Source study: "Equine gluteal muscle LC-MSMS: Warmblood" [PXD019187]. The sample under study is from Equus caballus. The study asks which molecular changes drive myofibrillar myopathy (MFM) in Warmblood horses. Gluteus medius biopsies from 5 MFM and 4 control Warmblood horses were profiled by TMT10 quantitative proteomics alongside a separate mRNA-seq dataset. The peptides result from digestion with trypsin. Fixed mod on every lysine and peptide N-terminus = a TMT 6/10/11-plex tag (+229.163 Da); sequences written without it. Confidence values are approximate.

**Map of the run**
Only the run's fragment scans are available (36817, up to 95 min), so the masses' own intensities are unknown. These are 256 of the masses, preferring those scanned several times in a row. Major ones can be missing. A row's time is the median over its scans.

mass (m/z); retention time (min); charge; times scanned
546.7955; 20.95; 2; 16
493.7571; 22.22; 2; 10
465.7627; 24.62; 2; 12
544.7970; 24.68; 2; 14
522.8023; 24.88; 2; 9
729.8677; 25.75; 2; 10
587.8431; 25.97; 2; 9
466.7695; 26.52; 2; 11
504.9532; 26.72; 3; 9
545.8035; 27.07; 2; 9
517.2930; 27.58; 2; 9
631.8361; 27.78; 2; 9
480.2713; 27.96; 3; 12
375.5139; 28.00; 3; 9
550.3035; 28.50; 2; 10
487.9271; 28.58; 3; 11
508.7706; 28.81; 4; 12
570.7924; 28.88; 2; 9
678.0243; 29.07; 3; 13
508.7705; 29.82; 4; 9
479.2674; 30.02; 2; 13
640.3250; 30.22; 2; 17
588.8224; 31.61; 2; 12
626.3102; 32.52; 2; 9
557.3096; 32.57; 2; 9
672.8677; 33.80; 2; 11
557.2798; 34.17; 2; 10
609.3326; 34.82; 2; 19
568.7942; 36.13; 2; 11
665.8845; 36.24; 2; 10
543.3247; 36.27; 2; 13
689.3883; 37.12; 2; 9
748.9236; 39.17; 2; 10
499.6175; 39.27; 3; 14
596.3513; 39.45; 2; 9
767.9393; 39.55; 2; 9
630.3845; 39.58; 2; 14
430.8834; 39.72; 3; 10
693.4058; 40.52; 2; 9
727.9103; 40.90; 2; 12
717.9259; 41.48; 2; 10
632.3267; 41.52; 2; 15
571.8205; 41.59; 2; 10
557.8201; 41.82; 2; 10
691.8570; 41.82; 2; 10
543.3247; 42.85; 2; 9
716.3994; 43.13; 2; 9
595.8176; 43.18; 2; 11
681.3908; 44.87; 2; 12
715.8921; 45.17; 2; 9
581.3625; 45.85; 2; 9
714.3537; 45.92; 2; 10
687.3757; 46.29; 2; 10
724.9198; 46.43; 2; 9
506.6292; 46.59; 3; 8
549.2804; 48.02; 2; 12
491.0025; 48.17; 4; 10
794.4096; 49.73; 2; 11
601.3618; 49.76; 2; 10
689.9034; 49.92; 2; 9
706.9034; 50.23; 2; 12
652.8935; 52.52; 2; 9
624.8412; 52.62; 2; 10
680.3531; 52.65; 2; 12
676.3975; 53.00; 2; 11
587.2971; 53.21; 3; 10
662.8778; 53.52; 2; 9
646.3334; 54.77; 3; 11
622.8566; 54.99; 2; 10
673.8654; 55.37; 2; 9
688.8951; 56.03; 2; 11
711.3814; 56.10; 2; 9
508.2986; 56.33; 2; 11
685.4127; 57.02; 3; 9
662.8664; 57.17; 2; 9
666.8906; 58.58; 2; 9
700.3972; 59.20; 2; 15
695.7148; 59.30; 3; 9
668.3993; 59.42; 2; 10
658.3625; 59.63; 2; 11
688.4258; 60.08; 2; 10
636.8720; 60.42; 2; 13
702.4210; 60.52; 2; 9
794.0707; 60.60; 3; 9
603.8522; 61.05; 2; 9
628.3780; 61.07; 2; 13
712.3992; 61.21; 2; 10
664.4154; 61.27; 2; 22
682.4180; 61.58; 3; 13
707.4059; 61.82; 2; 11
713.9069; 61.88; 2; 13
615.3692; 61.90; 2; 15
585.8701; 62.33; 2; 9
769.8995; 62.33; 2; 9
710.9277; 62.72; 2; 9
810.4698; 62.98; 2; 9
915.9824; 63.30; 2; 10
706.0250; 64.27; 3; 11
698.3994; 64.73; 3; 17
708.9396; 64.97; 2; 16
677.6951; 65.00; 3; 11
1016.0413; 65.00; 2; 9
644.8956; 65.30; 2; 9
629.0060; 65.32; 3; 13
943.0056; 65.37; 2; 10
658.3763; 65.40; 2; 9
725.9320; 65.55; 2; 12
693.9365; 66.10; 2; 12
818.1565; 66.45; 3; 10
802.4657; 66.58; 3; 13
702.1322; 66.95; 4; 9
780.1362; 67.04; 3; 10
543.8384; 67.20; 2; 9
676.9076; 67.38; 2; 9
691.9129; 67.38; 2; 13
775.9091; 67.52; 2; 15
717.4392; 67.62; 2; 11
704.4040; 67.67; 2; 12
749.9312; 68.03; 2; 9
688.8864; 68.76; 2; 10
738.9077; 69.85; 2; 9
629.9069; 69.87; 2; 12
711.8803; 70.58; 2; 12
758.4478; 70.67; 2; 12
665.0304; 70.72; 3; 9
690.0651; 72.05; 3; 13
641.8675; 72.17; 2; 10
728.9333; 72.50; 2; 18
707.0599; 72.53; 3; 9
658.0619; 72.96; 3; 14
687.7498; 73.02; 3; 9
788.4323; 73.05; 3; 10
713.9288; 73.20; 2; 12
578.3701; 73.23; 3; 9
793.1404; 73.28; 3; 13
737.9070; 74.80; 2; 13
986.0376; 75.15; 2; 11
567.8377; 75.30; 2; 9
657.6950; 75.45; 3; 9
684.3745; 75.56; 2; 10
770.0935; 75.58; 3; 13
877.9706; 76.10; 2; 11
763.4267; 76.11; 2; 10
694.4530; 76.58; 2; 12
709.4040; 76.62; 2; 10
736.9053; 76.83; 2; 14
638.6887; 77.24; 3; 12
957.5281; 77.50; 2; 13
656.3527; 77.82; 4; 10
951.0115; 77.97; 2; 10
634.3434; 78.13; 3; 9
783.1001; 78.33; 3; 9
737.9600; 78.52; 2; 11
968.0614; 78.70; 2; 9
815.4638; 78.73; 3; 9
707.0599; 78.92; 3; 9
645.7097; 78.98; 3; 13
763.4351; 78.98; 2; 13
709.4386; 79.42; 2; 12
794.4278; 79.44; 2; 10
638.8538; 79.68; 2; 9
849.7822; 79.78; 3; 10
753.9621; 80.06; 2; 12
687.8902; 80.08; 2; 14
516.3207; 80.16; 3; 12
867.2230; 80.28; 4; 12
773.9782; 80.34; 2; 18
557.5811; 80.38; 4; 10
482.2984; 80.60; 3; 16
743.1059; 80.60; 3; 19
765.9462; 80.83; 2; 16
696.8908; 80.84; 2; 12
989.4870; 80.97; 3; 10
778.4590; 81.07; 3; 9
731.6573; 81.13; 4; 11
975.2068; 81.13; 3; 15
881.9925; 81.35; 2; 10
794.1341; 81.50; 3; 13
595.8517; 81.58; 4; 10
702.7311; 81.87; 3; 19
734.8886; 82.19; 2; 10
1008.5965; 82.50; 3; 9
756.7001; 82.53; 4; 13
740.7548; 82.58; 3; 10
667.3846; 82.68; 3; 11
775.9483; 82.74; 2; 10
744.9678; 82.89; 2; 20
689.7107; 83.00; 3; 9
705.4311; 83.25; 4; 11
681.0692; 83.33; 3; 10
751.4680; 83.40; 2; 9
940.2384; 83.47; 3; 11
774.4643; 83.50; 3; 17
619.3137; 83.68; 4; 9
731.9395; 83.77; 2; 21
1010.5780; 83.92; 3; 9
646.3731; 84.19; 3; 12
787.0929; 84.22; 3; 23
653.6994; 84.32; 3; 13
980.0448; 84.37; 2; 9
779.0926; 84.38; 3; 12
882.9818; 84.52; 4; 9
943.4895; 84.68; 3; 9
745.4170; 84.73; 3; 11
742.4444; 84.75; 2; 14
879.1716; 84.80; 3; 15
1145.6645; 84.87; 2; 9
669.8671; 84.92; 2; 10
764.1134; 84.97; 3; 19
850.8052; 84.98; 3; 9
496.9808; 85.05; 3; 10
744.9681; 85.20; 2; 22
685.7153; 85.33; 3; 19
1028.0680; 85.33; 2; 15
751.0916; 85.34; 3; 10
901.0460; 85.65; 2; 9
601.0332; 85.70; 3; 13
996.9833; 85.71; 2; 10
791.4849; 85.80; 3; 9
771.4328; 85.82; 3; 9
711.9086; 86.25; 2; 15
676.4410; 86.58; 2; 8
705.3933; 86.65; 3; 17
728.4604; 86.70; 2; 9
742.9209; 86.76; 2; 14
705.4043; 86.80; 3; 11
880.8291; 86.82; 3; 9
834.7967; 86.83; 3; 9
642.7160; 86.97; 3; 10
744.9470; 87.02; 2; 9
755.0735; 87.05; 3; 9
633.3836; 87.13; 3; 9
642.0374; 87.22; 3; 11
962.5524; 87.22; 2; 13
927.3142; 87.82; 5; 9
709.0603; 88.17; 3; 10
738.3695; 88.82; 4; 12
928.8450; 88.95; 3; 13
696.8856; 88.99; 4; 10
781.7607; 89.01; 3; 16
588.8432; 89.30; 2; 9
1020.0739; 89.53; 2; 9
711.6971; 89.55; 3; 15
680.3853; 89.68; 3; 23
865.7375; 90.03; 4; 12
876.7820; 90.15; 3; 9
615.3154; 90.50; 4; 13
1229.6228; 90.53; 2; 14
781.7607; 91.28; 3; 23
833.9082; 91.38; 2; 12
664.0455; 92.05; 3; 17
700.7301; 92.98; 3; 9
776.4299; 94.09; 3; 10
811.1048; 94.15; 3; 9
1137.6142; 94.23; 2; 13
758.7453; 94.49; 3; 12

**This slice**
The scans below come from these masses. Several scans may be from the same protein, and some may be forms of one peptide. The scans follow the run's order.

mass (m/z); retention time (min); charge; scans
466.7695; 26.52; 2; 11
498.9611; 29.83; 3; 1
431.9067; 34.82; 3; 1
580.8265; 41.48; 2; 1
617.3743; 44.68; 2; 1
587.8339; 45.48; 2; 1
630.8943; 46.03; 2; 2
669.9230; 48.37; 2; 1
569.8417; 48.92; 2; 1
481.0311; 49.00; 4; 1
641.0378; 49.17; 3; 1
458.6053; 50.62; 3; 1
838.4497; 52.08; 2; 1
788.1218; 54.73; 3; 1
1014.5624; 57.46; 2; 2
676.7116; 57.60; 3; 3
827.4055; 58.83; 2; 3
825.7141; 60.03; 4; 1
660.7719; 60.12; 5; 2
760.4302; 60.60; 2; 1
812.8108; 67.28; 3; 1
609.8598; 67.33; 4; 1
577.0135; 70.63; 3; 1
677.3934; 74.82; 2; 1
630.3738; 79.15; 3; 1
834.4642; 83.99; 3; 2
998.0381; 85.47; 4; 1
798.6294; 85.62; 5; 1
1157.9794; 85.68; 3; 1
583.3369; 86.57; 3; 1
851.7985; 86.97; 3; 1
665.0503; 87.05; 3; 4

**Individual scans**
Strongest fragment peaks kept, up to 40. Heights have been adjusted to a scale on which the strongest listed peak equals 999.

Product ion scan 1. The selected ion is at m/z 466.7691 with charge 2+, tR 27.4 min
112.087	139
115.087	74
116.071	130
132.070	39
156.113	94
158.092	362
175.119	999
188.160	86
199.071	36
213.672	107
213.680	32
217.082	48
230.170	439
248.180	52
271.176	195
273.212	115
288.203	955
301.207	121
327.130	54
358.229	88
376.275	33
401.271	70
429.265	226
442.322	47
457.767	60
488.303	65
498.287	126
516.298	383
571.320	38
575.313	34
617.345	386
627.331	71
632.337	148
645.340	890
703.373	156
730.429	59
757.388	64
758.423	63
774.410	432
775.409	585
Assigned peaks: Imm-R-NH3 at 112.09; y(1)-NH3 at 158.09; y(1) at 175.12; int SE-H2O at 199.07; int SE at 217.08; cleaved tag at 230.17; y(2)-NH3 at 271.18; a(1) at 273.21; y(2) at 288.20; b(1) at 301.21; b(2) at 358.23; a(3) at 401.27; b(3) at 429.27; precursor-H2O^2 at 457.77; a(4) at 488.30; b(4)-H2O at 498.29; b(4) at 516.30; y(5) at 575.31; a(5) at 617.35; b(5)-H2O at 627.33; y(6) at 632.34; b(5) at 645.34; a(6) at 730.43; b(6) at 758.42
Rank 1: AGASELR (99%)
Protein: Heat shock protein beta-2 (HSPB2, A0A9L0R5U7)

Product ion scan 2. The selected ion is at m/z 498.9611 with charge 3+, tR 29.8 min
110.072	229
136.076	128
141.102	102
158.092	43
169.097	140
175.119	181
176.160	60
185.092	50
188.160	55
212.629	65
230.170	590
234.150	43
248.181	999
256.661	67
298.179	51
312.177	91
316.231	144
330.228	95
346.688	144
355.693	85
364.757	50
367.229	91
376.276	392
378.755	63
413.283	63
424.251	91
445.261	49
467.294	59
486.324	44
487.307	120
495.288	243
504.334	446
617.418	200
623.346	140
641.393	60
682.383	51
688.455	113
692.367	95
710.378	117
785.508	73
Assigned peaks: Imm-H at 110.07; int PA-CO at 141.10; int PA at 169.10; int SP at 185.09; b(2)^2 at 212.63; cleaved tag at 230.17; b(4)^2 at 312.18; b(5)-H2O^2 at 346.69; b(5)^2 at 355.69; b(1) at 367.23; y(1) at 376.28; b(2) at 424.25; a(3) at 467.29; y(2)-H2O at 486.32; y(2)-NH3 at 487.31; b(3) at 495.29; y(2) at 504.33; y(3) at 617.42; b(4) at 623.35; a(5) at 682.38; y(4) at 688.46; b(5)-H2O at 692.37; b(5) at 710.38; y(5) at 785.51
Rank 1: HGAQSPALQK (99%)
Protein: Ankyrin repeat domain-containing protein 2 (ANKRD2, F6Y1S2)

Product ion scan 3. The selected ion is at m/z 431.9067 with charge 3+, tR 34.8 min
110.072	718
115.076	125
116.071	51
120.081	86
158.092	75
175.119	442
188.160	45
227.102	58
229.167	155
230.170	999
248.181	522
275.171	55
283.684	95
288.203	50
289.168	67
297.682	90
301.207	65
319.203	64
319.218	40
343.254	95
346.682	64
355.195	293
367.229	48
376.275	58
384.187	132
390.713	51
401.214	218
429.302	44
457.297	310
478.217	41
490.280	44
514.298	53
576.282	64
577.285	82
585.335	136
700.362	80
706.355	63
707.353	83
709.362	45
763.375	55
Assigned peaks: Imm-H at 110.07; y(1)-NH3 at 158.09; y(1) at 175.12; int PE at 227.10; cleaved tag at 230.17; b(3)-NH3^2 at 289.17; b(3)^2 at 297.68; b(1) at 343.25; b(4)-NH3^2 at 346.68; b(4)^2 at 355.20; y(3)-NH3 at 384.19; b(5)^2 at 390.71; y(3) at 401.21; a(2) at 429.30; b(2) at 457.30; y(4) at 514.30; y(5) at 585.34; y(6) at 700.36
Rank 1: LNHDALPER (99%)
Protein: Alpha-mannosidase (MAN2A2, A0A9L0T8V4)

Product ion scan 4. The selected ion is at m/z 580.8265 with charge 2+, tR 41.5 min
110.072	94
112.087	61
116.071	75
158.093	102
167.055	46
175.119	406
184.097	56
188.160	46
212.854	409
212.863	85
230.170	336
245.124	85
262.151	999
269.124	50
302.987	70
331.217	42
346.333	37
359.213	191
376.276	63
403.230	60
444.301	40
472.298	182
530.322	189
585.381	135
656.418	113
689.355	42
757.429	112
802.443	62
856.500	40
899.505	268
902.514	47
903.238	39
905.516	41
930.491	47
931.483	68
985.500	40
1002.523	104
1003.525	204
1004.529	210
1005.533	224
Assigned peaks: Imm-R-NH3 at 112.09; y(1)-NH3 at 158.09; y(1) at 175.12; cleaved tag at 230.17; y(2)-NH3 at 245.12; y(2) at 262.15; a(1) at 331.22; b(1) at 359.21; a(2) at 444.30; b(2) at 472.30; b(3) at 585.38; b(4) at 656.42; y(6) at 689.36; y(7) at 802.44; b(6) at 899.51
Rank 1: ELLAQDSR (99%)
Protein: D-aspartate oxidase (DDO, A0A3Q2HTI1)

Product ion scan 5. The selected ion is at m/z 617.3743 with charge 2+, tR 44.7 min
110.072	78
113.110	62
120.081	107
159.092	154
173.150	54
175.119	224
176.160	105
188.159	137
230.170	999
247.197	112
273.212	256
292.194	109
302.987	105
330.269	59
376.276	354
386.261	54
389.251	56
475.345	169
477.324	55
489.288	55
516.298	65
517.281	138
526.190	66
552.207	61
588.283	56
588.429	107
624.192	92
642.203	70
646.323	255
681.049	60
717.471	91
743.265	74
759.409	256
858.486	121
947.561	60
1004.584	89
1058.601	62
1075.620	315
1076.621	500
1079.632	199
Assigned peaks: cleaved tag at 230.17; y(1) at 376.28; y(2) at 475.35; a(3) at 489.29; b(3) at 517.28; y(3) at 588.43; b(4) at 646.32; y(4) at 717.47; b(5) at 759.41; y(6) at 947.56
Rank 1: GTEELVK (99%)
Protein: Filamin C (FLNC, A0A3Q2HZB0)

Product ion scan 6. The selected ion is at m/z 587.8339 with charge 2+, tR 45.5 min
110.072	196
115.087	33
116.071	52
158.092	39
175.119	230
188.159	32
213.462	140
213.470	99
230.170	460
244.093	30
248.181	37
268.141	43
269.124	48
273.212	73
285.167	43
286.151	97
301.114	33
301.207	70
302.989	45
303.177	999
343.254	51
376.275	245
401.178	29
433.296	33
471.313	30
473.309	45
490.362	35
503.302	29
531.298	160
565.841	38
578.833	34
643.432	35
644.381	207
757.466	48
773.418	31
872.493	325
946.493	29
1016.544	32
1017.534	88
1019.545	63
Assigned peaks: y(1)-NH3 at 158.09; y(1) at 175.12; cleaved tag at 230.17; int DQ at 244.09; a(1) at 273.21; y(2)-H2O at 285.17; y(2)-NH3 at 286.15; b(1) at 301.21; y(2) at 303.18; y(3)-NH3 at 401.18; a(3) at 503.30; b(3) at 531.30; precursor-H2O^2 at 578.83; b(4) at 644.38; b(5) at 757.47; y(6) at 773.42; b(6) at 872.49
Rank 1: ATELIDQR (99%)
Protein: Ankyrin repeat domain-containing protein 2 (ANKRD2, F6Y1S2)

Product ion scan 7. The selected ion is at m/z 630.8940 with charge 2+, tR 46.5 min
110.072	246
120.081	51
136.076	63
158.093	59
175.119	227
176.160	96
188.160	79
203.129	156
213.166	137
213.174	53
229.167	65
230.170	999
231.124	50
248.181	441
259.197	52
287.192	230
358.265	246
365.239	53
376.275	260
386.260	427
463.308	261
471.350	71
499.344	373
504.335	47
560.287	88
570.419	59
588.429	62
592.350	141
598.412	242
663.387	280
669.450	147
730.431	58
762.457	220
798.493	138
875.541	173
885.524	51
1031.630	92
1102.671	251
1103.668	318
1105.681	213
Assigned peaks: cleaved tag at 230.17; a(1) at 259.20; b(1) at 287.19; a(2) at 358.27; y(1) at 376.28; b(2) at 386.26; y(2) at 463.31; a(3) at 471.35; b(3) at 499.34; a(4) at 570.42; y(3) at 592.35; b(4) at 598.41; y(4) at 663.39; b(5) at 669.45; y(5) at 762.46; b(6) at 798.49; y(6) at 875.54; b(7) at 885.52
Rank 1: GVIVAESK (99%)
Protein: Trifunctional purine biosynthetic protein adenosine-3 (GART, F6UW37)

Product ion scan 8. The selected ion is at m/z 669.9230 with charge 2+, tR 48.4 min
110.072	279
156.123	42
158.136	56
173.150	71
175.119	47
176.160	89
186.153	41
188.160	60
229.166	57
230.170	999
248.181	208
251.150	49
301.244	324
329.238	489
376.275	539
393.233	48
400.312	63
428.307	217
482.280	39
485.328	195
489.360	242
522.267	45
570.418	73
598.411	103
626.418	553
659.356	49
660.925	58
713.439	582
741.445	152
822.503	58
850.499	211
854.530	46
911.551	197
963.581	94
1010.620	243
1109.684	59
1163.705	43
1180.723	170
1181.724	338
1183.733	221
Assigned peaks: Imm-H at 110.07; cleaved tag at 230.17; int HI at 251.15; a(1) at 301.24; b(1) at 329.24; y(1) at 376.28; a(2) at 400.31; b(2) at 428.31; b(3) at 485.33; y(2) at 489.36; a(4) at 570.42; b(4) at 598.41; y(3) at 626.42; precursor-H2O^2 at 660.93; b(5) at 713.44; y(4) at 741.45; a(6) at 822.50; b(6) at 850.50; y(5) at 854.53; y(6) at 911.55; b(7) at 963.58; y(7) at 1010.62
Rank 1: VVGIDHIK (99%)
Protein: Protein-L-isoaspartate(D-aspartate) O-methyltransferase (PCMT1, A0A3Q2I233)

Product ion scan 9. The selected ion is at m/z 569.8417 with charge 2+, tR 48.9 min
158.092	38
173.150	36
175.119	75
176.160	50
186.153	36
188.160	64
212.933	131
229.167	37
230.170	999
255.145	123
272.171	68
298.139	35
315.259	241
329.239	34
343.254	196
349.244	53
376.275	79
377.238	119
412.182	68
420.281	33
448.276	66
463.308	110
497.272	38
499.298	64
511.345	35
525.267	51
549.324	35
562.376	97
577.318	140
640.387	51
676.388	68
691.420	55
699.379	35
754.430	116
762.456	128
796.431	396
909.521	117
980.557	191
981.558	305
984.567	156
Assigned peaks: y(1)-NH3 at 158.09; y(1) at 175.12; cleaved tag at 230.17; y(2)-NH3 at 255.15; y(2) at 272.17; int PAE at 298.14; a(1) at 315.26; b(1) at 343.25; int PAEN at 412.18; y(4) at 499.30; b(3) at 511.35; int PAENL at 525.27; b(4) at 640.39; y(6) at 699.38; b(5) at 754.43; y(7) at 796.43
Rank 1: IPAENLPR (99%)
Protein: NAD-dependent protein deacylase sirtuin-5, mitochondrial (SIRT5, A0A9L0T6A9)

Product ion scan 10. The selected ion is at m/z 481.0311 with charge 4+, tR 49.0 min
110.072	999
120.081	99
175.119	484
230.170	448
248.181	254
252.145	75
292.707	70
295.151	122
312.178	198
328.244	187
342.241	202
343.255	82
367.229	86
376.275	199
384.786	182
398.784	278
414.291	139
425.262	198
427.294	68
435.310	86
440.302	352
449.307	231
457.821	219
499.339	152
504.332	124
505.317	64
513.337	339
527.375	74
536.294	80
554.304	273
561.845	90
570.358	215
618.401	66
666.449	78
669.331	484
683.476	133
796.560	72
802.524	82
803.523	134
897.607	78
Assigned peaks: Imm-H at 110.07; y(1) at 175.12; cleaved tag at 230.17; b(3)^2 at 292.71; y(2)-NH3 at 295.15; y(2) at 312.18; b(4)^2 at 342.24; b(5)^2 at 398.78; y(3) at 425.26; b(6)-H2O^2 at 440.30; b(6)^2 at 449.31; b(7)-H2O^2 at 504.33; b(7)^2 at 513.34; y(4)-H2O at 536.29; y(4) at 554.30; b(8)-NH3^2 at 561.85; b(8)^2 at 570.36; b(4)-NH3 at 666.45; y(5) at 669.33; b(4) at 683.48; b(5) at 796.56; b(6) at 897.61
Rank 1: RVVVITQNIDELHR (99%)
Protein: NAD-dependent protein deacylase sirtuin-5, mitochondrial (SIRT5, A0A9L0T6A9)

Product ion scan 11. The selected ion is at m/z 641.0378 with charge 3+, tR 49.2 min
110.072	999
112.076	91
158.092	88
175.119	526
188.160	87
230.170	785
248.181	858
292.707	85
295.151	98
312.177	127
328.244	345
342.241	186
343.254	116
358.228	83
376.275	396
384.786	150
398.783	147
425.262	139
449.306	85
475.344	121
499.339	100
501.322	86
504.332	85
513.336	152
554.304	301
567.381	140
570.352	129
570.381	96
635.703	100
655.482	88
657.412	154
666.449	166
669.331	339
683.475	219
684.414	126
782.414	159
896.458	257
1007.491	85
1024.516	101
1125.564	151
Same neutral mass as scan 10, at another charge and at about the same time. Shared peaks include scan 10's b(6)^2, b(7)^2, b(8)^2, y(1), y(2), y(3), y(4) and y(5).
Assigned peaks: Imm-H at 110.07; y(1)-NH3 at 158.09; y(1) at 175.12; cleaved tag at 230.17; b(3)^2 at 292.71; y(2)-NH3 at 295.15; y(2) at 312.18; b(4)^2 at 342.24; b(5)^2 at 398.78; y(3) at 425.26; b(6)^2 at 449.31; b(7)-H2O^2 at 504.33; b(7)^2 at 513.34; y(4) at 554.30; b(3)-NH3 at 567.38; b(8)^2 at 570.35; a(4) at 655.48; b(4)-NH3 at 666.45; y(5) at 669.33; b(4) at 683.48; b(10)^2 at 684.41; y(6) at 782.41; y(7) at 896.46; y(8)-NH3 at 1007.49; y(8) at 1024.52; y(9) at 1125.56
Rank 1: RVVVITQNIDELHR (99%)
Protein: NAD-dependent protein deacylase sirtuin-5, mitochondrial (SIRT5, A0A9L0T6A9)

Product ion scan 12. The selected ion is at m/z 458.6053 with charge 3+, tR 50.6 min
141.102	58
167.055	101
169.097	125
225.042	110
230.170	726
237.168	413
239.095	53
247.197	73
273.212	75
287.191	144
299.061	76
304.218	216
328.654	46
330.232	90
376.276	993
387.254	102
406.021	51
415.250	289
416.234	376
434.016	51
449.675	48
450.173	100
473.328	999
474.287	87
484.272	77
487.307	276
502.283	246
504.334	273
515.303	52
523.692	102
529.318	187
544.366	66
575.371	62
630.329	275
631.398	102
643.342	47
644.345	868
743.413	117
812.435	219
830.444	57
Assigned peaks: int AP-CO at 141.10; int AP at 169.10; cleaved tag at 230.17; y(2)^2 at 237.17; a(1) at 273.21; y(1) at 376.28; b(2) at 416.23; y(2) at 473.33; b(3) at 529.32; y(3) at 544.37; y(4) at 631.40; b(4) at 644.35; b(5) at 743.41; b(6)-H2O at 812.44; b(6) at 830.44
Rank 1: ADIDVSAPK (80%)
Protein: AHNAK nucleoprotein (AHNAK, A0A3Q2HJF2), if the peptide is right

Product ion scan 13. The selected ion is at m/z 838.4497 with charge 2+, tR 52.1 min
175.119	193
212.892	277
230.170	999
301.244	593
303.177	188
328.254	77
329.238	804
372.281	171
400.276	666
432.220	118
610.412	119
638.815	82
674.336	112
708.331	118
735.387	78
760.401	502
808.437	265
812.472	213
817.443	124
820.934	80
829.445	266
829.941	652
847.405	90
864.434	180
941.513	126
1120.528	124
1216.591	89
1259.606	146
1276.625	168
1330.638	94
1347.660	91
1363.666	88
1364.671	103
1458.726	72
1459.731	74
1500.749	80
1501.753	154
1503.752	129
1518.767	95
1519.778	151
Assigned peaks: y(1) at 175.12; cleaved tag at 230.17; a(1) at 301.24; y(3) at 303.18; b(1) at 329.24; a(2) at 372.28; b(2) at 400.28; y(4) at 432.22; b(4) at 610.41; y(11)^2 at 638.82; y(12)^2 at 674.34; y(6) at 735.39; b(6) at 812.47; precursor-H2O^2 at 829.45; precursor-NH3^2 at 829.94; y(7)-NH3 at 847.41; y(7) at 864.43; b(7) at 941.51; y(11)-NH3 at 1259.61; y(11) at 1276.63; y(12)-NH3 at 1330.64; y(12) at 1347.66
Rank 1: VAPLSDEFREGAR (99%)
Protein: Apolipoprotein A-I (APOA1, A0A3Q2KK07)

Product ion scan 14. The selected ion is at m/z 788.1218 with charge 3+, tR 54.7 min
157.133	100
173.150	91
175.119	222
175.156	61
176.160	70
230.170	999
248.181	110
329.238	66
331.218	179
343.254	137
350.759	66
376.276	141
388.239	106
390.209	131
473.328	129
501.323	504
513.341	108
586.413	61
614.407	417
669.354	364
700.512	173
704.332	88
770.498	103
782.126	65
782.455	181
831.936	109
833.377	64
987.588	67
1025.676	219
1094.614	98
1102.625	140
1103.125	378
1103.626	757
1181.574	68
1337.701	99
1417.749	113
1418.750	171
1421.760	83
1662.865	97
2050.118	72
Assigned peaks: y(1) at 175.12; cleaved tag at 230.17; b(1) at 343.25; b(2)^2 at 350.76; y(3) at 390.21; b(5)^2 at 513.34; y(9)^2 at 669.35; b(2) at 700.51; y(6) at 704.33; precursor-H2O^3 at 782.13; precursor-NH3^3 at 782.46; y(12)^2 at 831.94; y(7) at 833.38; b(5) at 1025.68; y(9) at 1337.70; y(12) at 1662.87
Rank 1: LKPLDFKENAEQSR (99%)
Protein: Antithrombin-III (SERPINC1, A0A9L0S3J2)

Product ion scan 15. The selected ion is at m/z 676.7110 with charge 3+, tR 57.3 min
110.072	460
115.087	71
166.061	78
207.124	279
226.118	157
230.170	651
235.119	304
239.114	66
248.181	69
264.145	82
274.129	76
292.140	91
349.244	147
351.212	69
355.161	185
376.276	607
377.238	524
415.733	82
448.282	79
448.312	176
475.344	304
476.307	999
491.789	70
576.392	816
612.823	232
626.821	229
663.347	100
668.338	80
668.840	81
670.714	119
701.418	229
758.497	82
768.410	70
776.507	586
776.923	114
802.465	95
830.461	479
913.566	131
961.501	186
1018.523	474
Assigned peaks: Imm-H at 110.07; int PH-CO at 207.12; int PQ at 226.12; cleaved tag at 230.17; int PH at 235.12; int HT at 239.11; int GPH at 292.14; a(1) at 349.24; int PQE at 355.16; y(1) at 376.28; b(1) at 377.24; y(6)-H2O^2 at 448.28; a(2) at 448.31; y(2) at 475.34; b(2) at 476.31; y(3) at 576.39; b(9)^2 at 626.82; b(10)-H2O^2 at 668.34; b(10)-H2O^2 M+1 at 668.84; precursor-H2O^3 at 670.71; b(4) at 701.42; y(5)-H2O at 758.50; y(5) at 776.51; y(12)^2 at 776.92; a(5) at 802.47; b(5) at 830.46; y(6) at 913.57; b(6) at 961.50; b(7) at 1018.52
Rank 1: FVPQEMGPHTVTVK (99%)
Protein: Filamin C (FLNC, A0A3Q2HZB0)

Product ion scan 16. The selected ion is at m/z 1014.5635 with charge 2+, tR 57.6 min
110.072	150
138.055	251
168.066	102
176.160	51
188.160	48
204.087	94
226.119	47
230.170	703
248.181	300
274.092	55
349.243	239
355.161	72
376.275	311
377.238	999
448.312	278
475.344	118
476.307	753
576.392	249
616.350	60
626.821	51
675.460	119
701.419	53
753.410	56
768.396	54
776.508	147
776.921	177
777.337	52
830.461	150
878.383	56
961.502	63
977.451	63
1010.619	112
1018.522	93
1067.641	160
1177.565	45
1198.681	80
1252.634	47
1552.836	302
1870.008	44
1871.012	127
Same neutral mass as scan 15, at another charge and at about the same time. The peaks in common include that scan's b(6), b(7), b(9)^2, y(1), y(2), y(3), y(5) and y(12)^2.
Assigned peaks: Imm-H at 110.07; int PQ at 226.12; cleaved tag at 230.17; a(1) at 349.24; int PQE at 355.16; y(1) at 376.28; b(1) at 377.24; a(2) at 448.31; y(2) at 475.34; b(2) at 476.31; y(3) at 576.39; b(9)^2 at 626.82; y(4) at 675.46; b(4) at 701.42; b(12)-H2O^2 at 768.40; y(5) at 776.51; y(12)^2 at 776.92; b(5) at 830.46; b(6) at 961.50; y(7) at 1010.62; b(7) at 1018.52; y(8) at 1067.64; y(9) at 1198.68; b(9) at 1252.63; y(12) at 1552.84
Rank 1: FVPQEMGPHTVTVK (99%)
Protein: Filamin C (FLNC, A0A3Q2HZB0)

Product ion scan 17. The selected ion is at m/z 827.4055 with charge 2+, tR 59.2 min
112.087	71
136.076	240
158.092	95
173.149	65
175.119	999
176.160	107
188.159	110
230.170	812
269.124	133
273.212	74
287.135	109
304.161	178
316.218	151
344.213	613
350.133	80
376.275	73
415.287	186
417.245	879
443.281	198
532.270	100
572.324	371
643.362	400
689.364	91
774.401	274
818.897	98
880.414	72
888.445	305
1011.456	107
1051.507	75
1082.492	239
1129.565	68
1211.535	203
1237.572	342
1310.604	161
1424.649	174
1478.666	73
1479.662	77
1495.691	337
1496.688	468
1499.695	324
Assigned peaks: Imm-R-NH3 at 112.09; Imm-Y at 136.08; y(1)-NH3 at 158.09; y(1) at 175.12; cleaved tag at 230.17; y(2)-NH3 at 287.14; y(2) at 304.16; a(1) at 316.22; b(1) at 344.21; int YAD at 350.13; a(2) at 415.29; y(3) at 417.25; b(2) at 443.28; y(4) at 532.27; b(3) at 572.32; b(4) at 643.36; b(5) at 774.40; precursor-NH3^2 at 818.90; y(7) at 880.41; b(6) at 888.45; y(8) at 1011.46; b(7) at 1051.51; y(9) at 1082.49; y(10) at 1211.54; b(9) at 1237.57; y(11) at 1310.60
Rank 1: NVEAMNYADIER (99%)
Protein: Dihydrolipoyllysine-residue succinyltransferase component of 2-oxoglutarate dehydrogenase complex, mitochondrial (DLST, A0A3Q2H146)

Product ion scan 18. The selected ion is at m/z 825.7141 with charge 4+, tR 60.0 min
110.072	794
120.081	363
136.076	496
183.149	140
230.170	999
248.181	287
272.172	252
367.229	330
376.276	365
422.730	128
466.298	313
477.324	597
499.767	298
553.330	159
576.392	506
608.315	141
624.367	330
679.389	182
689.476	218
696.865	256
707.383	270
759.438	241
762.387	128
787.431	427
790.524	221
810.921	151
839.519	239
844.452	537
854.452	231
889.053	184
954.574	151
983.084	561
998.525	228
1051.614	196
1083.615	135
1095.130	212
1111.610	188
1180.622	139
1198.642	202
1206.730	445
Assigned peaks: Imm-H at 110.07; Imm-F at 120.08; Imm-Y at 136.08; cleaved tag at 230.17; b(1) at 367.23; y(1) at 376.28; b(6)^2 at 422.73; b(2) at 466.30; y(2) at 477.32; b(8)^2 at 499.77; b(3) at 553.33; y(3) at 576.39; b(4) at 624.37; y(4) at 689.48; b(12)^2 at 696.87; a(5) at 759.44; b(13)^2 at 762.39; b(5) at 787.43; y(5) at 790.52; y(11)^2 at 839.52; b(6) at 844.45; y(12)^2 at 889.05; y(13)^2 at 954.57; y(14)^2 at 983.08; b(8) at 998.53; y(15)^2 at 1051.61; a(9) at 1083.62; y(16)^2 at 1095.13; b(9) at 1111.61; b(10)-H2O at 1180.62; b(10) at 1198.64; y(9) at 1206.73
Rank 1: HVSAYGPGLSHGMVNKPATFTIVTK (99%)
Protein: Filamin C (FLNC, A0A3Q2HZB0)

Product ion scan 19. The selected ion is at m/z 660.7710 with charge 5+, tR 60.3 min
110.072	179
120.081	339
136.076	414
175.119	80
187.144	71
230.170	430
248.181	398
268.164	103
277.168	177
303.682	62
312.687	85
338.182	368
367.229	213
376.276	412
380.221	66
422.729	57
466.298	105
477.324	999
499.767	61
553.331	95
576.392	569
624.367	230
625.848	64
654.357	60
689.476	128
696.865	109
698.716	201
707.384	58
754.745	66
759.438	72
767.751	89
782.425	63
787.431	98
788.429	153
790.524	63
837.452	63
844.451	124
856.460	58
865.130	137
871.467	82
Same neutral mass as scan 18, at another charge and at about the same time. Recurring here: that scan's b(6)^2, b(8)^2, b(12)^2, y(1), y(2), y(3), y(4) and y(5).
Assigned peaks: Imm-H at 110.07; Imm-F at 120.08; Imm-Y at 136.08; cleaved tag at 230.17; b(3)-H2O^2 at 268.16; b(3)^2 at 277.17; b(4)-H2O^2 at 303.68; b(4)^2 at 312.69; int LSH at 338.18; b(1) at 367.23; y(1) at 376.28; b(6)^2 at 422.73; b(2) at 466.30; y(2) at 477.32; b(8)^2 at 499.77; b(3) at 553.33; y(3) at 576.39; b(4) at 624.37; y(4) at 689.48; b(12)^2 at 696.87; b(16)^3 at 698.72; b(18)^3 at 754.75; a(5) at 759.44; b(5) at 787.43; b(19)^3 at 788.43; y(5) at 790.52; b(20)^3 at 837.45; b(6) at 844.45
Rank 1: HVSAYGPGLSHGMVNKPATFTIVTK (99%)
Protein: Filamin C (FLNC, A0A3Q2HZB0)

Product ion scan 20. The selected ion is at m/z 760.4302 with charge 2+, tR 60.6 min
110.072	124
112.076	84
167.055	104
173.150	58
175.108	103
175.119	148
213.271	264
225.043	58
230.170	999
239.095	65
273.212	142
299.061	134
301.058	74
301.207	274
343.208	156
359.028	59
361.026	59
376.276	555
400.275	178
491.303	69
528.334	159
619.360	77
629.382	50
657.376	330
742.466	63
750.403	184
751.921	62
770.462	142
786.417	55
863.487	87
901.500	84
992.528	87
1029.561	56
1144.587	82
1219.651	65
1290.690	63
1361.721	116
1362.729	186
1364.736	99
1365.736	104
Assigned peaks: cleaved tag at 230.17; a(1) at 273.21; b(1) at 301.21; y(1) at 376.28; b(2) at 400.28; y(2) at 491.30; b(3) at 528.33; y(3) at 619.36; a(4) at 629.38; b(4) at 657.38; a(5) at 742.47; y(4) at 750.40; precursor-NH3^2 at 751.92; b(5) at 770.46; y(5) at 863.49; b(6) at 901.50; y(6) at 992.53; b(7) at 1029.56; b(8) at 1144.59; y(8) at 1219.65
Rank 1: AVQEIMQDK (99%)
Protein: Trifunctional purine biosynthetic protein adenosine-3 (GART, F6UW37)

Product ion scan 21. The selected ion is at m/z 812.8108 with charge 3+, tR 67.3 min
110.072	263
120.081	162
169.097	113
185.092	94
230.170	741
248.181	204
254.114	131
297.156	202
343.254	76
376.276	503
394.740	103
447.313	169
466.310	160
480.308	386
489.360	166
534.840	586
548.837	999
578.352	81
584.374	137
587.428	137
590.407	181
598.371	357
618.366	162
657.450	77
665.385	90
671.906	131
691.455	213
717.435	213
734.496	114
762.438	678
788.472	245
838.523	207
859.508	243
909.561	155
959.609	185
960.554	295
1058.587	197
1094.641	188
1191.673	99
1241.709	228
Assigned peaks: Imm-H at 110.07; Imm-F at 120.08; cleaved tag at 230.17; y(1) at 376.28; b(4)^2 at 480.31; y(2) at 489.36; b(5)^2 at 548.84; b(1) at 587.43; y(3) at 590.41; b(6)^2 at 598.37; b(7)^2 at 671.91; y(4) at 691.46; b(2) at 734.50; y(5) at 838.52; y(6) at 909.56; b(4) at 959.61; y(8) at 1094.64; y(9) at 1241.71
Rank 1: KFPQHVFGQAFTTLK (99%)
Protein: D-aspartate oxidase (DDO, A0A3Q2HTI1)

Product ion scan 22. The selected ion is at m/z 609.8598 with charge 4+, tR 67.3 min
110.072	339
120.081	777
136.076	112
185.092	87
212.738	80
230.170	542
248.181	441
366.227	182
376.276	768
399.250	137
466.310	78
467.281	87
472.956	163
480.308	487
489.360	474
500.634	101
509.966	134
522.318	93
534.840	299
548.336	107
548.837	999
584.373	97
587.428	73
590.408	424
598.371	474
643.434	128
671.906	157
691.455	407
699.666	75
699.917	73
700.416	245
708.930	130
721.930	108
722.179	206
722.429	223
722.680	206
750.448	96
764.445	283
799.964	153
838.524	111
Same neutral mass as scan 21, at another charge and at about the same time. Recurring here: that scan's b(5)^2, b(6)^2, b(7)^2, y(1), y(2), y(3), y(4) and y(5).
Assigned peaks: Imm-H at 110.07; Imm-F at 120.08; cleaved tag at 230.17; b(5)^3 at 366.23; y(1) at 376.28; b(6)^3 at 399.25; b(8)^3 at 467.28; b(4)^2 at 480.31; y(2) at 489.36; b(9)^3 at 509.97; b(5)^2 at 548.84; b(1) at 587.43; y(3) at 590.41; b(6)^2 at 598.37; b(7)^2 at 671.91; y(4) at 691.46; b(8)^2 at 700.42; b(9)^2 at 764.45; b(10)^2 at 799.96; y(5) at 838.52
Rank 1: KFPQHVFGQAFTTLK (99%)
Protein: D-aspartate oxidase (DDO, A0A3Q2HTI1)

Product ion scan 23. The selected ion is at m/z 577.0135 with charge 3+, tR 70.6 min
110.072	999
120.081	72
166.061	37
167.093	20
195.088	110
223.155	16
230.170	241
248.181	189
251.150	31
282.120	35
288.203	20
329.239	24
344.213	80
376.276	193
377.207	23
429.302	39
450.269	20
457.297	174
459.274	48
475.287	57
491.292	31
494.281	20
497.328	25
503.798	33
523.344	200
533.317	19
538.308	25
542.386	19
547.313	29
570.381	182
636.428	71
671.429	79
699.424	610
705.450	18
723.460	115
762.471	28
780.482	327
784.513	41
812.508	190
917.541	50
Assigned peaks: Imm-H at 110.07; Imm-F at 120.08; int HG-CO at 167.09; int HG at 195.09; int IH-CO at 223.16; cleaved tag at 230.17; int IH at 251.15; int HGS at 282.12; b(1) at 344.21; y(1) at 376.28; a(2) at 429.30; y(6)-H2O^2 at 450.27; b(2) at 457.30; y(6)^2 at 459.27; b(6)^2 at 475.29; b(7)^2 at 503.80; y(2) at 523.34; b(8)-H2O^2 at 538.31; a(3) at 542.39; b(8)^2 at 547.31; b(3) at 570.38; y(3) at 636.43; a(4) at 671.43; b(4) at 699.42; y(4)-H2O at 705.45; y(4) at 723.46; y(5)-H2O at 762.47; y(5) at 780.48; a(5) at 784.51; b(5) at 812.51; y(6) at 917.54
Rank 1: NLLEIHGSLFK (99%)
Protein: NAD-dependent protein deacylase sirtuin-5, mitochondrial (SIRT5, A0A9L0T6A9)

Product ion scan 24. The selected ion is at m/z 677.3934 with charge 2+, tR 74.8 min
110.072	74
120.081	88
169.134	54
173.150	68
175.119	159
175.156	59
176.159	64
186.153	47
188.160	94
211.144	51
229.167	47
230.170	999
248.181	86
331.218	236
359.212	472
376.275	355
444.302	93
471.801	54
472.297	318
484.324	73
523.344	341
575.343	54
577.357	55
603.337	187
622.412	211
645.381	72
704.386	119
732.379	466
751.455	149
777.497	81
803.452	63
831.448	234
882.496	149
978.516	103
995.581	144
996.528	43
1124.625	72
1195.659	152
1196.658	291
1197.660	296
Assigned peaks: Imm-F at 120.08; cleaved tag at 230.17; a(1) at 331.22; b(1) at 359.21; y(1) at 376.28; a(2) at 444.30; b(2) at 472.30; y(2) at 523.34; a(3) at 575.34; b(3) at 603.34; y(3) at 622.41; a(4) at 704.39; b(4) at 732.38; y(4) at 751.46; a(5) at 803.45; b(5) at 831.45; y(5) at 882.50; b(6) at 978.52; y(6) at 995.58
Rank 1: ELMEVFK (99%)
Protein: Antithrombin-III (SERPINC1, A0A9L0S3J2)

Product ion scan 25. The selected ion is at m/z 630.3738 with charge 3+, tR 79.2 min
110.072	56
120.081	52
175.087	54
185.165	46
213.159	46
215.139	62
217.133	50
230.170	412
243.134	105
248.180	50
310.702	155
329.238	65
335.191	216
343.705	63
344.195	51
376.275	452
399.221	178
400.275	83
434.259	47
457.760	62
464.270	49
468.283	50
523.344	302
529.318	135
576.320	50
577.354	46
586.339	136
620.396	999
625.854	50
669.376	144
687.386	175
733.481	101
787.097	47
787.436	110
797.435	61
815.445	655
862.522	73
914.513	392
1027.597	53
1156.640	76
Assigned peaks: Imm-F at 120.08; int VI-CO at 185.17; int VI at 213.16; int IE-CO at 215.14; cleaved tag at 230.17; int IE at 243.13; y(3)^2 at 310.70; b(1) at 329.24; y(1) at 376.28; b(2) at 400.28; y(2) at 523.34; b(3) at 529.32; b(4) at 586.34; y(3) at 620.40; b(5)-H2O at 669.38; b(5) at 687.39; y(4) at 733.48; b(6)-H2O at 797.44; b(6) at 815.45; y(5) at 862.52; b(7) at 914.51; b(8) at 1027.60; b(9) at 1156.64
Rank 1: VAEGTQVIELPFK (99%)
Protein: Antithrombin-III (SERPINC1, A0A9L0S3J2)

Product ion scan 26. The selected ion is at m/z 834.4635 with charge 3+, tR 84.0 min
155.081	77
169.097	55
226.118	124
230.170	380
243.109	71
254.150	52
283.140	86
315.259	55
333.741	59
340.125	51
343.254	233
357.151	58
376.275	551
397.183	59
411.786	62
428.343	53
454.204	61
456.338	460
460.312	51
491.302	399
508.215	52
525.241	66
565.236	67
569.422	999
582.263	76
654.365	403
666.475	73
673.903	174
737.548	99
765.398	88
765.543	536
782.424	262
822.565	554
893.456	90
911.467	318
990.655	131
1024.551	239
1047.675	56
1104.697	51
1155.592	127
Assigned peaks: int GP at 155.08; int PA at 169.10; int GPA at 226.12; cleaved tag at 230.17; int NQ at 243.11; int PVG at 254.15; int GPAG at 283.14; a(1) at 315.26; b(1) at 343.25; int GGNQ at 357.15; y(1) at 376.28; int PAGGN at 397.18; a(2) at 428.34; b(2) at 456.34; y(2) at 491.30; int PAGGNQ at 525.24; b(3) at 569.42; y(3) at 654.37; b(4) at 666.48; a(5) at 737.55; y(4)-NH3 at 765.40; b(5) at 765.54; y(4) at 782.42; b(6) at 822.57; y(5)-H2O at 893.46; y(5) at 911.47; b(8) at 990.66; y(6) at 1024.55; b(9) at 1047.68; b(10) at 1104.70; y(7) at 1155.59
Rank 1: LILPVGPAGGNQMLEQYDK (99%)
Protein: Protein-L-isoaspartate(D-aspartate) O-methyltransferase (PCMT1, A0A3Q2I233)

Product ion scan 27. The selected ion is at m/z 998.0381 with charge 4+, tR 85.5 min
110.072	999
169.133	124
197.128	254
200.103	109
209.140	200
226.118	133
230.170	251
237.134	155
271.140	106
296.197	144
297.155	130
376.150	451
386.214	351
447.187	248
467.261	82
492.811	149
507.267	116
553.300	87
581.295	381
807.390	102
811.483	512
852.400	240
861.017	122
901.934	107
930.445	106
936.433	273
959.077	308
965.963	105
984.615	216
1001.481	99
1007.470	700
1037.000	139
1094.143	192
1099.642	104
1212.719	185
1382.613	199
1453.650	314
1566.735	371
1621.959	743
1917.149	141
Assigned peaks: Imm-H at 110.07; int PV-CO at 169.13; int PV at 197.13; int QA at 200.10; int HV-CO at 209.14; int PQ at 226.12; cleaved tag at 230.17; int HV at 237.13; int GAAA at 271.14; int PVV at 296.20; int PQA at 297.16; int PYD at 376.15; y(4) at 386.21; int GYPE at 447.19; y(7)^2 at 492.81; a(3) at 553.30; b(3) at 581.30; b(5) at 807.39; y(13)^2 at 811.48; b(13)^2 at 852.40; y(14)^2 at 861.02; b(14)^2 at 901.93; b(15)^2 at 930.45; b(6) at 936.43; y(16)^2 at 959.08; b(16)^2 at 965.96; y(7) at 984.62; b(17)^2 at 1001.48; b(7) at 1007.47; b(18)^2 at 1037.00; y(20)^2 at 1094.14; y(8) at 1099.64; y(9) at 1212.72; b(10) at 1382.61; b(11) at 1453.65; b(12) at 1566.74; y(13) at 1621.96; y(16) at 1917.15
Rank 1: MGYPEEAPYDAIHVGAAAPVVPQALLDQLKPGGR (99%)
Protein: Protein-L-isoaspartate(D-aspartate) O-methyltransferase (PCMT1, A0A3Q2I233)

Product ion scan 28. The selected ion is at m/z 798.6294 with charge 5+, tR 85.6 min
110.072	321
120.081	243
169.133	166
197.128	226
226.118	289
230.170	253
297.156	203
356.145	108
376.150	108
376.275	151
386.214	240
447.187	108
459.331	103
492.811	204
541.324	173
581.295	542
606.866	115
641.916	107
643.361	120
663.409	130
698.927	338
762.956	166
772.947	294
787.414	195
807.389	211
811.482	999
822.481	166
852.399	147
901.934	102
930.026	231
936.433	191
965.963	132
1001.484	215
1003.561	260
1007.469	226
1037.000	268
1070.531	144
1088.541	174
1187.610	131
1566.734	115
Same neutral mass as scan 27, in a different charge state and at about the same time. Recurring here: scan 27's b(13)^2, b(14)^2, b(16)^2, b(17)^2, b(18)^2, y(4), y(7)^2 and y(13)^2.
Assigned peaks: Imm-H at 110.07; int PV-CO at 169.13; int PV at 197.13; int PQ at 226.12; cleaved tag at 230.17; int PQA at 297.16; int PEE at 356.15; int PYD at 376.15; y(4) at 386.21; int GYPE at 447.19; y(7)^2 at 492.81; y(13)^3 at 541.32; b(3) at 581.30; y(9)^2 at 606.87; y(10)^2 at 663.41; y(11)^2 at 698.93; y(12)^2 at 762.96; b(5) at 807.39; y(13)^2 at 811.48; b(13)^2 at 852.40; b(14)^2 at 901.93; b(6) at 936.43; b(16)^2 at 965.96; b(17)^2 at 1001.48; b(7) at 1007.47; b(18)^2 at 1037.00; b(12) at 1566.73
Rank 1: MGYPEEAPYDAIHVGAAAPVVPQALLDQLKPGGR (99%)
Protein: Protein-L-isoaspartate(D-aspartate) O-methyltransferase (PCMT1, A0A3Q2I233)

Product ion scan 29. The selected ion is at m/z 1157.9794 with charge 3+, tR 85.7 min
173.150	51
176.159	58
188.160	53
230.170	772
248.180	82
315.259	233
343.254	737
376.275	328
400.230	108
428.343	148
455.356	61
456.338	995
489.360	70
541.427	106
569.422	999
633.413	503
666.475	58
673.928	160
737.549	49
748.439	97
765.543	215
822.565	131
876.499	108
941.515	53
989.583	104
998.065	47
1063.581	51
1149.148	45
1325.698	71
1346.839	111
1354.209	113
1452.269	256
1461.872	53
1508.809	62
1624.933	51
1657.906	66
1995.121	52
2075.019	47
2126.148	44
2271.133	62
Against scan 26, the neutral mass is about 970.55 Da heavier. The peaks in common include that scan's b(1), b(2), b(3), b(4), b(5), b(6) and y(1). Moved by the same mass: scan 26's y(2) to 1461.87 (y(9) here), y(3) to 1624.93 (y(10) here), y(6) to 1995.12 (y(13) here).
Assigned peaks: cleaved tag at 230.17; a(1) at 315.26; b(1) at 343.25; y(1) at 376.28; a(2) at 428.34; b(2) at 456.34; y(2) at 489.36; a(3) at 541.43; b(3) at 569.42; y(4) at 633.41; b(4) at 666.48; y(8)^2 at 673.93; a(5) at 737.55; y(5) at 748.44; b(5) at 765.54; b(6) at 822.57; y(6) at 876.50; y(12)^2 at 941.52; y(7) at 989.58; y(13)^2 at 998.07; y(14)^2 at 1063.58; y(20)^2 at 1325.70; y(21)^2 at 1354.21; y(23)^2 at 1452.27; y(9) at 1461.87; y(24)^2 at 1508.81; y(10) at 1624.93; y(13) at 1995.12
Rank 1: LILPVGPAGGNQMLEQYDKLQDGSIK (99%)
Protein: Protein-L-isoaspartate(D-aspartate) O-methyltransferase (PCMT1, A0A3Q2I233)

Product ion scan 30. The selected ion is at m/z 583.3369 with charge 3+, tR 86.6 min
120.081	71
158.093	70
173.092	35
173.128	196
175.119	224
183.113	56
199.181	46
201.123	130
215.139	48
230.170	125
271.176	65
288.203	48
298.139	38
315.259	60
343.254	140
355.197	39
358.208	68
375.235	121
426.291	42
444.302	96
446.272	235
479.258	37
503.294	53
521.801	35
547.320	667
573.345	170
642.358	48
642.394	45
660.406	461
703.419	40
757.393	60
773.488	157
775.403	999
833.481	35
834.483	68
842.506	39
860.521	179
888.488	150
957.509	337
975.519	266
Assigned peaks: y(1)-NH3 at 158.09; int TA at 173.09; int LS-CO at 173.13; y(1) at 175.12; int LS-H2O at 183.11; int LS at 201.12; int LT at 215.14; cleaved tag at 230.17; y(2)-NH3 at 271.18; y(2) at 288.20; a(1) at 315.26; b(1) at 343.25; y(3)-NH3 at 358.21; y(3) at 375.24; b(2)-H2O at 426.29; b(2) at 444.30; y(4) at 446.27; y(5) at 547.32; b(3) at 573.35; y(6)-H2O at 642.39; y(6) at 660.41; b(5)-H2O at 757.39; y(7) at 773.49; b(5) at 775.40; y(8)-H2O at 842.51; y(8) at 860.52; b(6) at 888.49; b(7)-H2O at 957.51; b(7) at 975.52
Rank 1: ITESDLSLLTASIR (99%)
Protein: Filamin C (FLNC, A0A3Q2HZB0)

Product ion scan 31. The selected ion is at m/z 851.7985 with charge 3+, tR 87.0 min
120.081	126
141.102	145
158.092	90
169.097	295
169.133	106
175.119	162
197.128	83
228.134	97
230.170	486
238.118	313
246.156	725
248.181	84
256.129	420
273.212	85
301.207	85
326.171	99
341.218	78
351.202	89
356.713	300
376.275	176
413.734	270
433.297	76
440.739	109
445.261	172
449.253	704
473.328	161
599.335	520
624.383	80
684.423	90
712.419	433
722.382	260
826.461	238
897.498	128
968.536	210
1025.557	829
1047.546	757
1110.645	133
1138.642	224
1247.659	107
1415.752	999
Assigned peaks: Imm-F at 120.08; int PA-CO at 141.10; y(1)-NH3 at 158.09; int PA at 169.10; int PV-CO at 169.13; y(1) at 175.12; int PV at 197.13; int LN at 228.13; cleaved tag at 230.17; int PAS-H2O at 238.12; y(2) at 246.16; int PAS at 256.13; a(1) at 273.21; b(1) at 301.21; int PVE at 326.17; b(3) at 445.26; b(5) at 599.34; a(6) at 684.42; b(6) at 712.42; y(6) at 722.38; b(7) at 826.46; b(8) at 897.50; b(9) at 968.54; b(10) at 1025.56; y(9) at 1047.55; a(11) at 1110.65; b(11) at 1138.64; y(11) at 1247.66; y(13) at 1415.75
Rank 1: ASGPGLNAAGIPASLPVEFTIDAR (99%)
Protein: Filamin C (FLNC, A0A3Q2HZB0)

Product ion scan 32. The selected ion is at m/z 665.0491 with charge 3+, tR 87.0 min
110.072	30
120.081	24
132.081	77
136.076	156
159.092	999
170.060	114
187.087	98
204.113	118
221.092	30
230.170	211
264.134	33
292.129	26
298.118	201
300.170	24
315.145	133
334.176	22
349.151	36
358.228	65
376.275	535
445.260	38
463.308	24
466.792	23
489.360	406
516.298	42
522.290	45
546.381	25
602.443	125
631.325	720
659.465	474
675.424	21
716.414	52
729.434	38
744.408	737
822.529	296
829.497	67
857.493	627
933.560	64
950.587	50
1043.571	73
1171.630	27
Assigned peaks: Imm-Y at 136.08; Imm-W at 159.09; int YG at 221.09; cleaved tag at 230.17; int QY-CO at 264.13; int QY at 292.13; int IW at 300.17; int WQ at 315.15; int YGL at 334.18; int QYG at 349.15; b(1) at 358.23; y(1) at 376.28; b(2) at 445.26; y(2) at 489.36; b(3) at 516.30; y(3) at 602.44; b(4) at 631.33; y(4) at 659.47; a(5) at 716.41; b(5) at 744.41; y(5) at 822.53; a(6) at 829.50; b(6) at 857.49; y(6)-NH3 at 933.56; y(6) at 950.59; b(7) at 1043.57; b(8) at 1171.63
Rank 1: QSADLIWQYGLLK (99%)
Protein: Glutathione S-transferase LANCL1 (LANCL1, F6X0A7)

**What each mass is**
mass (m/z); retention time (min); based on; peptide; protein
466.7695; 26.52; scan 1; AGASELR; HSPB2
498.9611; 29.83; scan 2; HGAQSPALQK; ANKRD2
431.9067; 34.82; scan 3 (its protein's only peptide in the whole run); LNHDALPER; MAN2A2 (rests on one peptide)
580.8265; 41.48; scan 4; ELLAQDSR; DDO
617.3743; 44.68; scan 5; GTEELVK; FLNC
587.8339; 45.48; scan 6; ATELIDQR; ANKRD2
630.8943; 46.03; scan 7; GVIVAESK; GART
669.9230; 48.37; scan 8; VVGIDHIK; PCMT1
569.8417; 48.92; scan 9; IPAENLPR; SIRT5
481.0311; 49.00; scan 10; RVVVITQNIDELHR; SIRT5
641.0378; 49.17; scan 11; RVVVITQNIDELHR; SIRT5
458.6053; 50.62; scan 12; ADIDVSAPK (uncertain); AHNAK, if the peptide is right
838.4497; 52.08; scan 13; VAPLSDEFREGAR; APOA1
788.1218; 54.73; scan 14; LKPLDFKENAEQSR; SERPINC1
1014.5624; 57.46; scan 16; FVPQEMGPHTVTVK; FLNC
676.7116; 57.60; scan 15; FVPQEMGPHTVTVK; FLNC
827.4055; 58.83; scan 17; NVEAMNYADIER; DLST
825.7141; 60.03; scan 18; HVSAYGPGLSHGMVNKPATFTIVTK; FLNC
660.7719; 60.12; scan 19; HVSAYGPGLSHGMVNKPATFTIVTK; FLNC
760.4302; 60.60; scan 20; AVQEIMQDK; GART
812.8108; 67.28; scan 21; KFPQHVFGQAFTTLK; DDO
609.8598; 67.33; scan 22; KFPQHVFGQAFTTLK; DDO
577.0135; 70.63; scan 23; NLLEIHGSLFK; SIRT5
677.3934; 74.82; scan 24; ELMEVFK; SERPINC1
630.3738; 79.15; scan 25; VAEGTQVIELPFK; SERPINC1
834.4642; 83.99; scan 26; LILPVGPAGGNQMLEQYDK; PCMT1
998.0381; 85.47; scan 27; MGYPEEAPYDAIHVGAAAPVVPQALLDQLKPGGR; PCMT1
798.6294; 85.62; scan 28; MGYPEEAPYDAIHVGAAAPVVPQALLDQLKPGGR; PCMT1
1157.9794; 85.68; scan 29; LILPVGPAGGNQMLEQYDKLQDGSIK; PCMT1
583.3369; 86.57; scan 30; ITESDLSLLTASIR; FLNC
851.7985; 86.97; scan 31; ASGPGLNAAGIPASLPVEFTIDAR; FLNC
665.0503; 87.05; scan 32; QSADLIWQYGLLK; LANCL1

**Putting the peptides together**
- Scans 2 and 6: 2 peptides of Ankyrin repeat domain-containing protein 2 (ANKRD2, F6Y1S2). These scans cover residues 41-48 and 104-113 of its 385 residues.
- Scans 4, 21 and 22: 2 peptides of D-aspartate oxidase (DDO, A0A3Q2HTI1). These scans cover residues 200-214 and 363-370 of its 415 residues.
- Scans 5, 15, 16, 18, 19, 30 and 31: 5 peptides of Filamin C (FLNC, A0A3Q2HZB0). These scans cover residues 716-722, 1742-1765, 2026-2050, 2134-2147 and 2443-2456 of its 2890 residues.
- Scans 7 and 20: 2 peptides of Trifunctional purine biosynthetic protein adenosine-3 (GART, F6UW37). These scans cover residues 157-164 and 170-178 of its 1018 residues.
- Scans 8, 26, 27, 28 and 29: 4 peptides of Protein-L-isoaspartate(D-aspartate) O-methyltransferase (PCMT1, A0A3Q2I233). These scans cover residues 166-173 and 205-264 of its 341 residues.
- Scans 9, 10, 11 and 23: 3 peptides of NAD-dependent protein deacylase sirtuin-5, mitochondrial (SIRT5, A0A9L0T6A9). These scans cover residues 134-147, 153-163 and 199-206 of its 318 residues.
- Scans 14, 24 and 25: 3 peptides of Antithrombin-III (SERPINC1, A0A9L0S3J2). These scans cover residues 195-201, 264-277 and 357-369 of its 524 residues.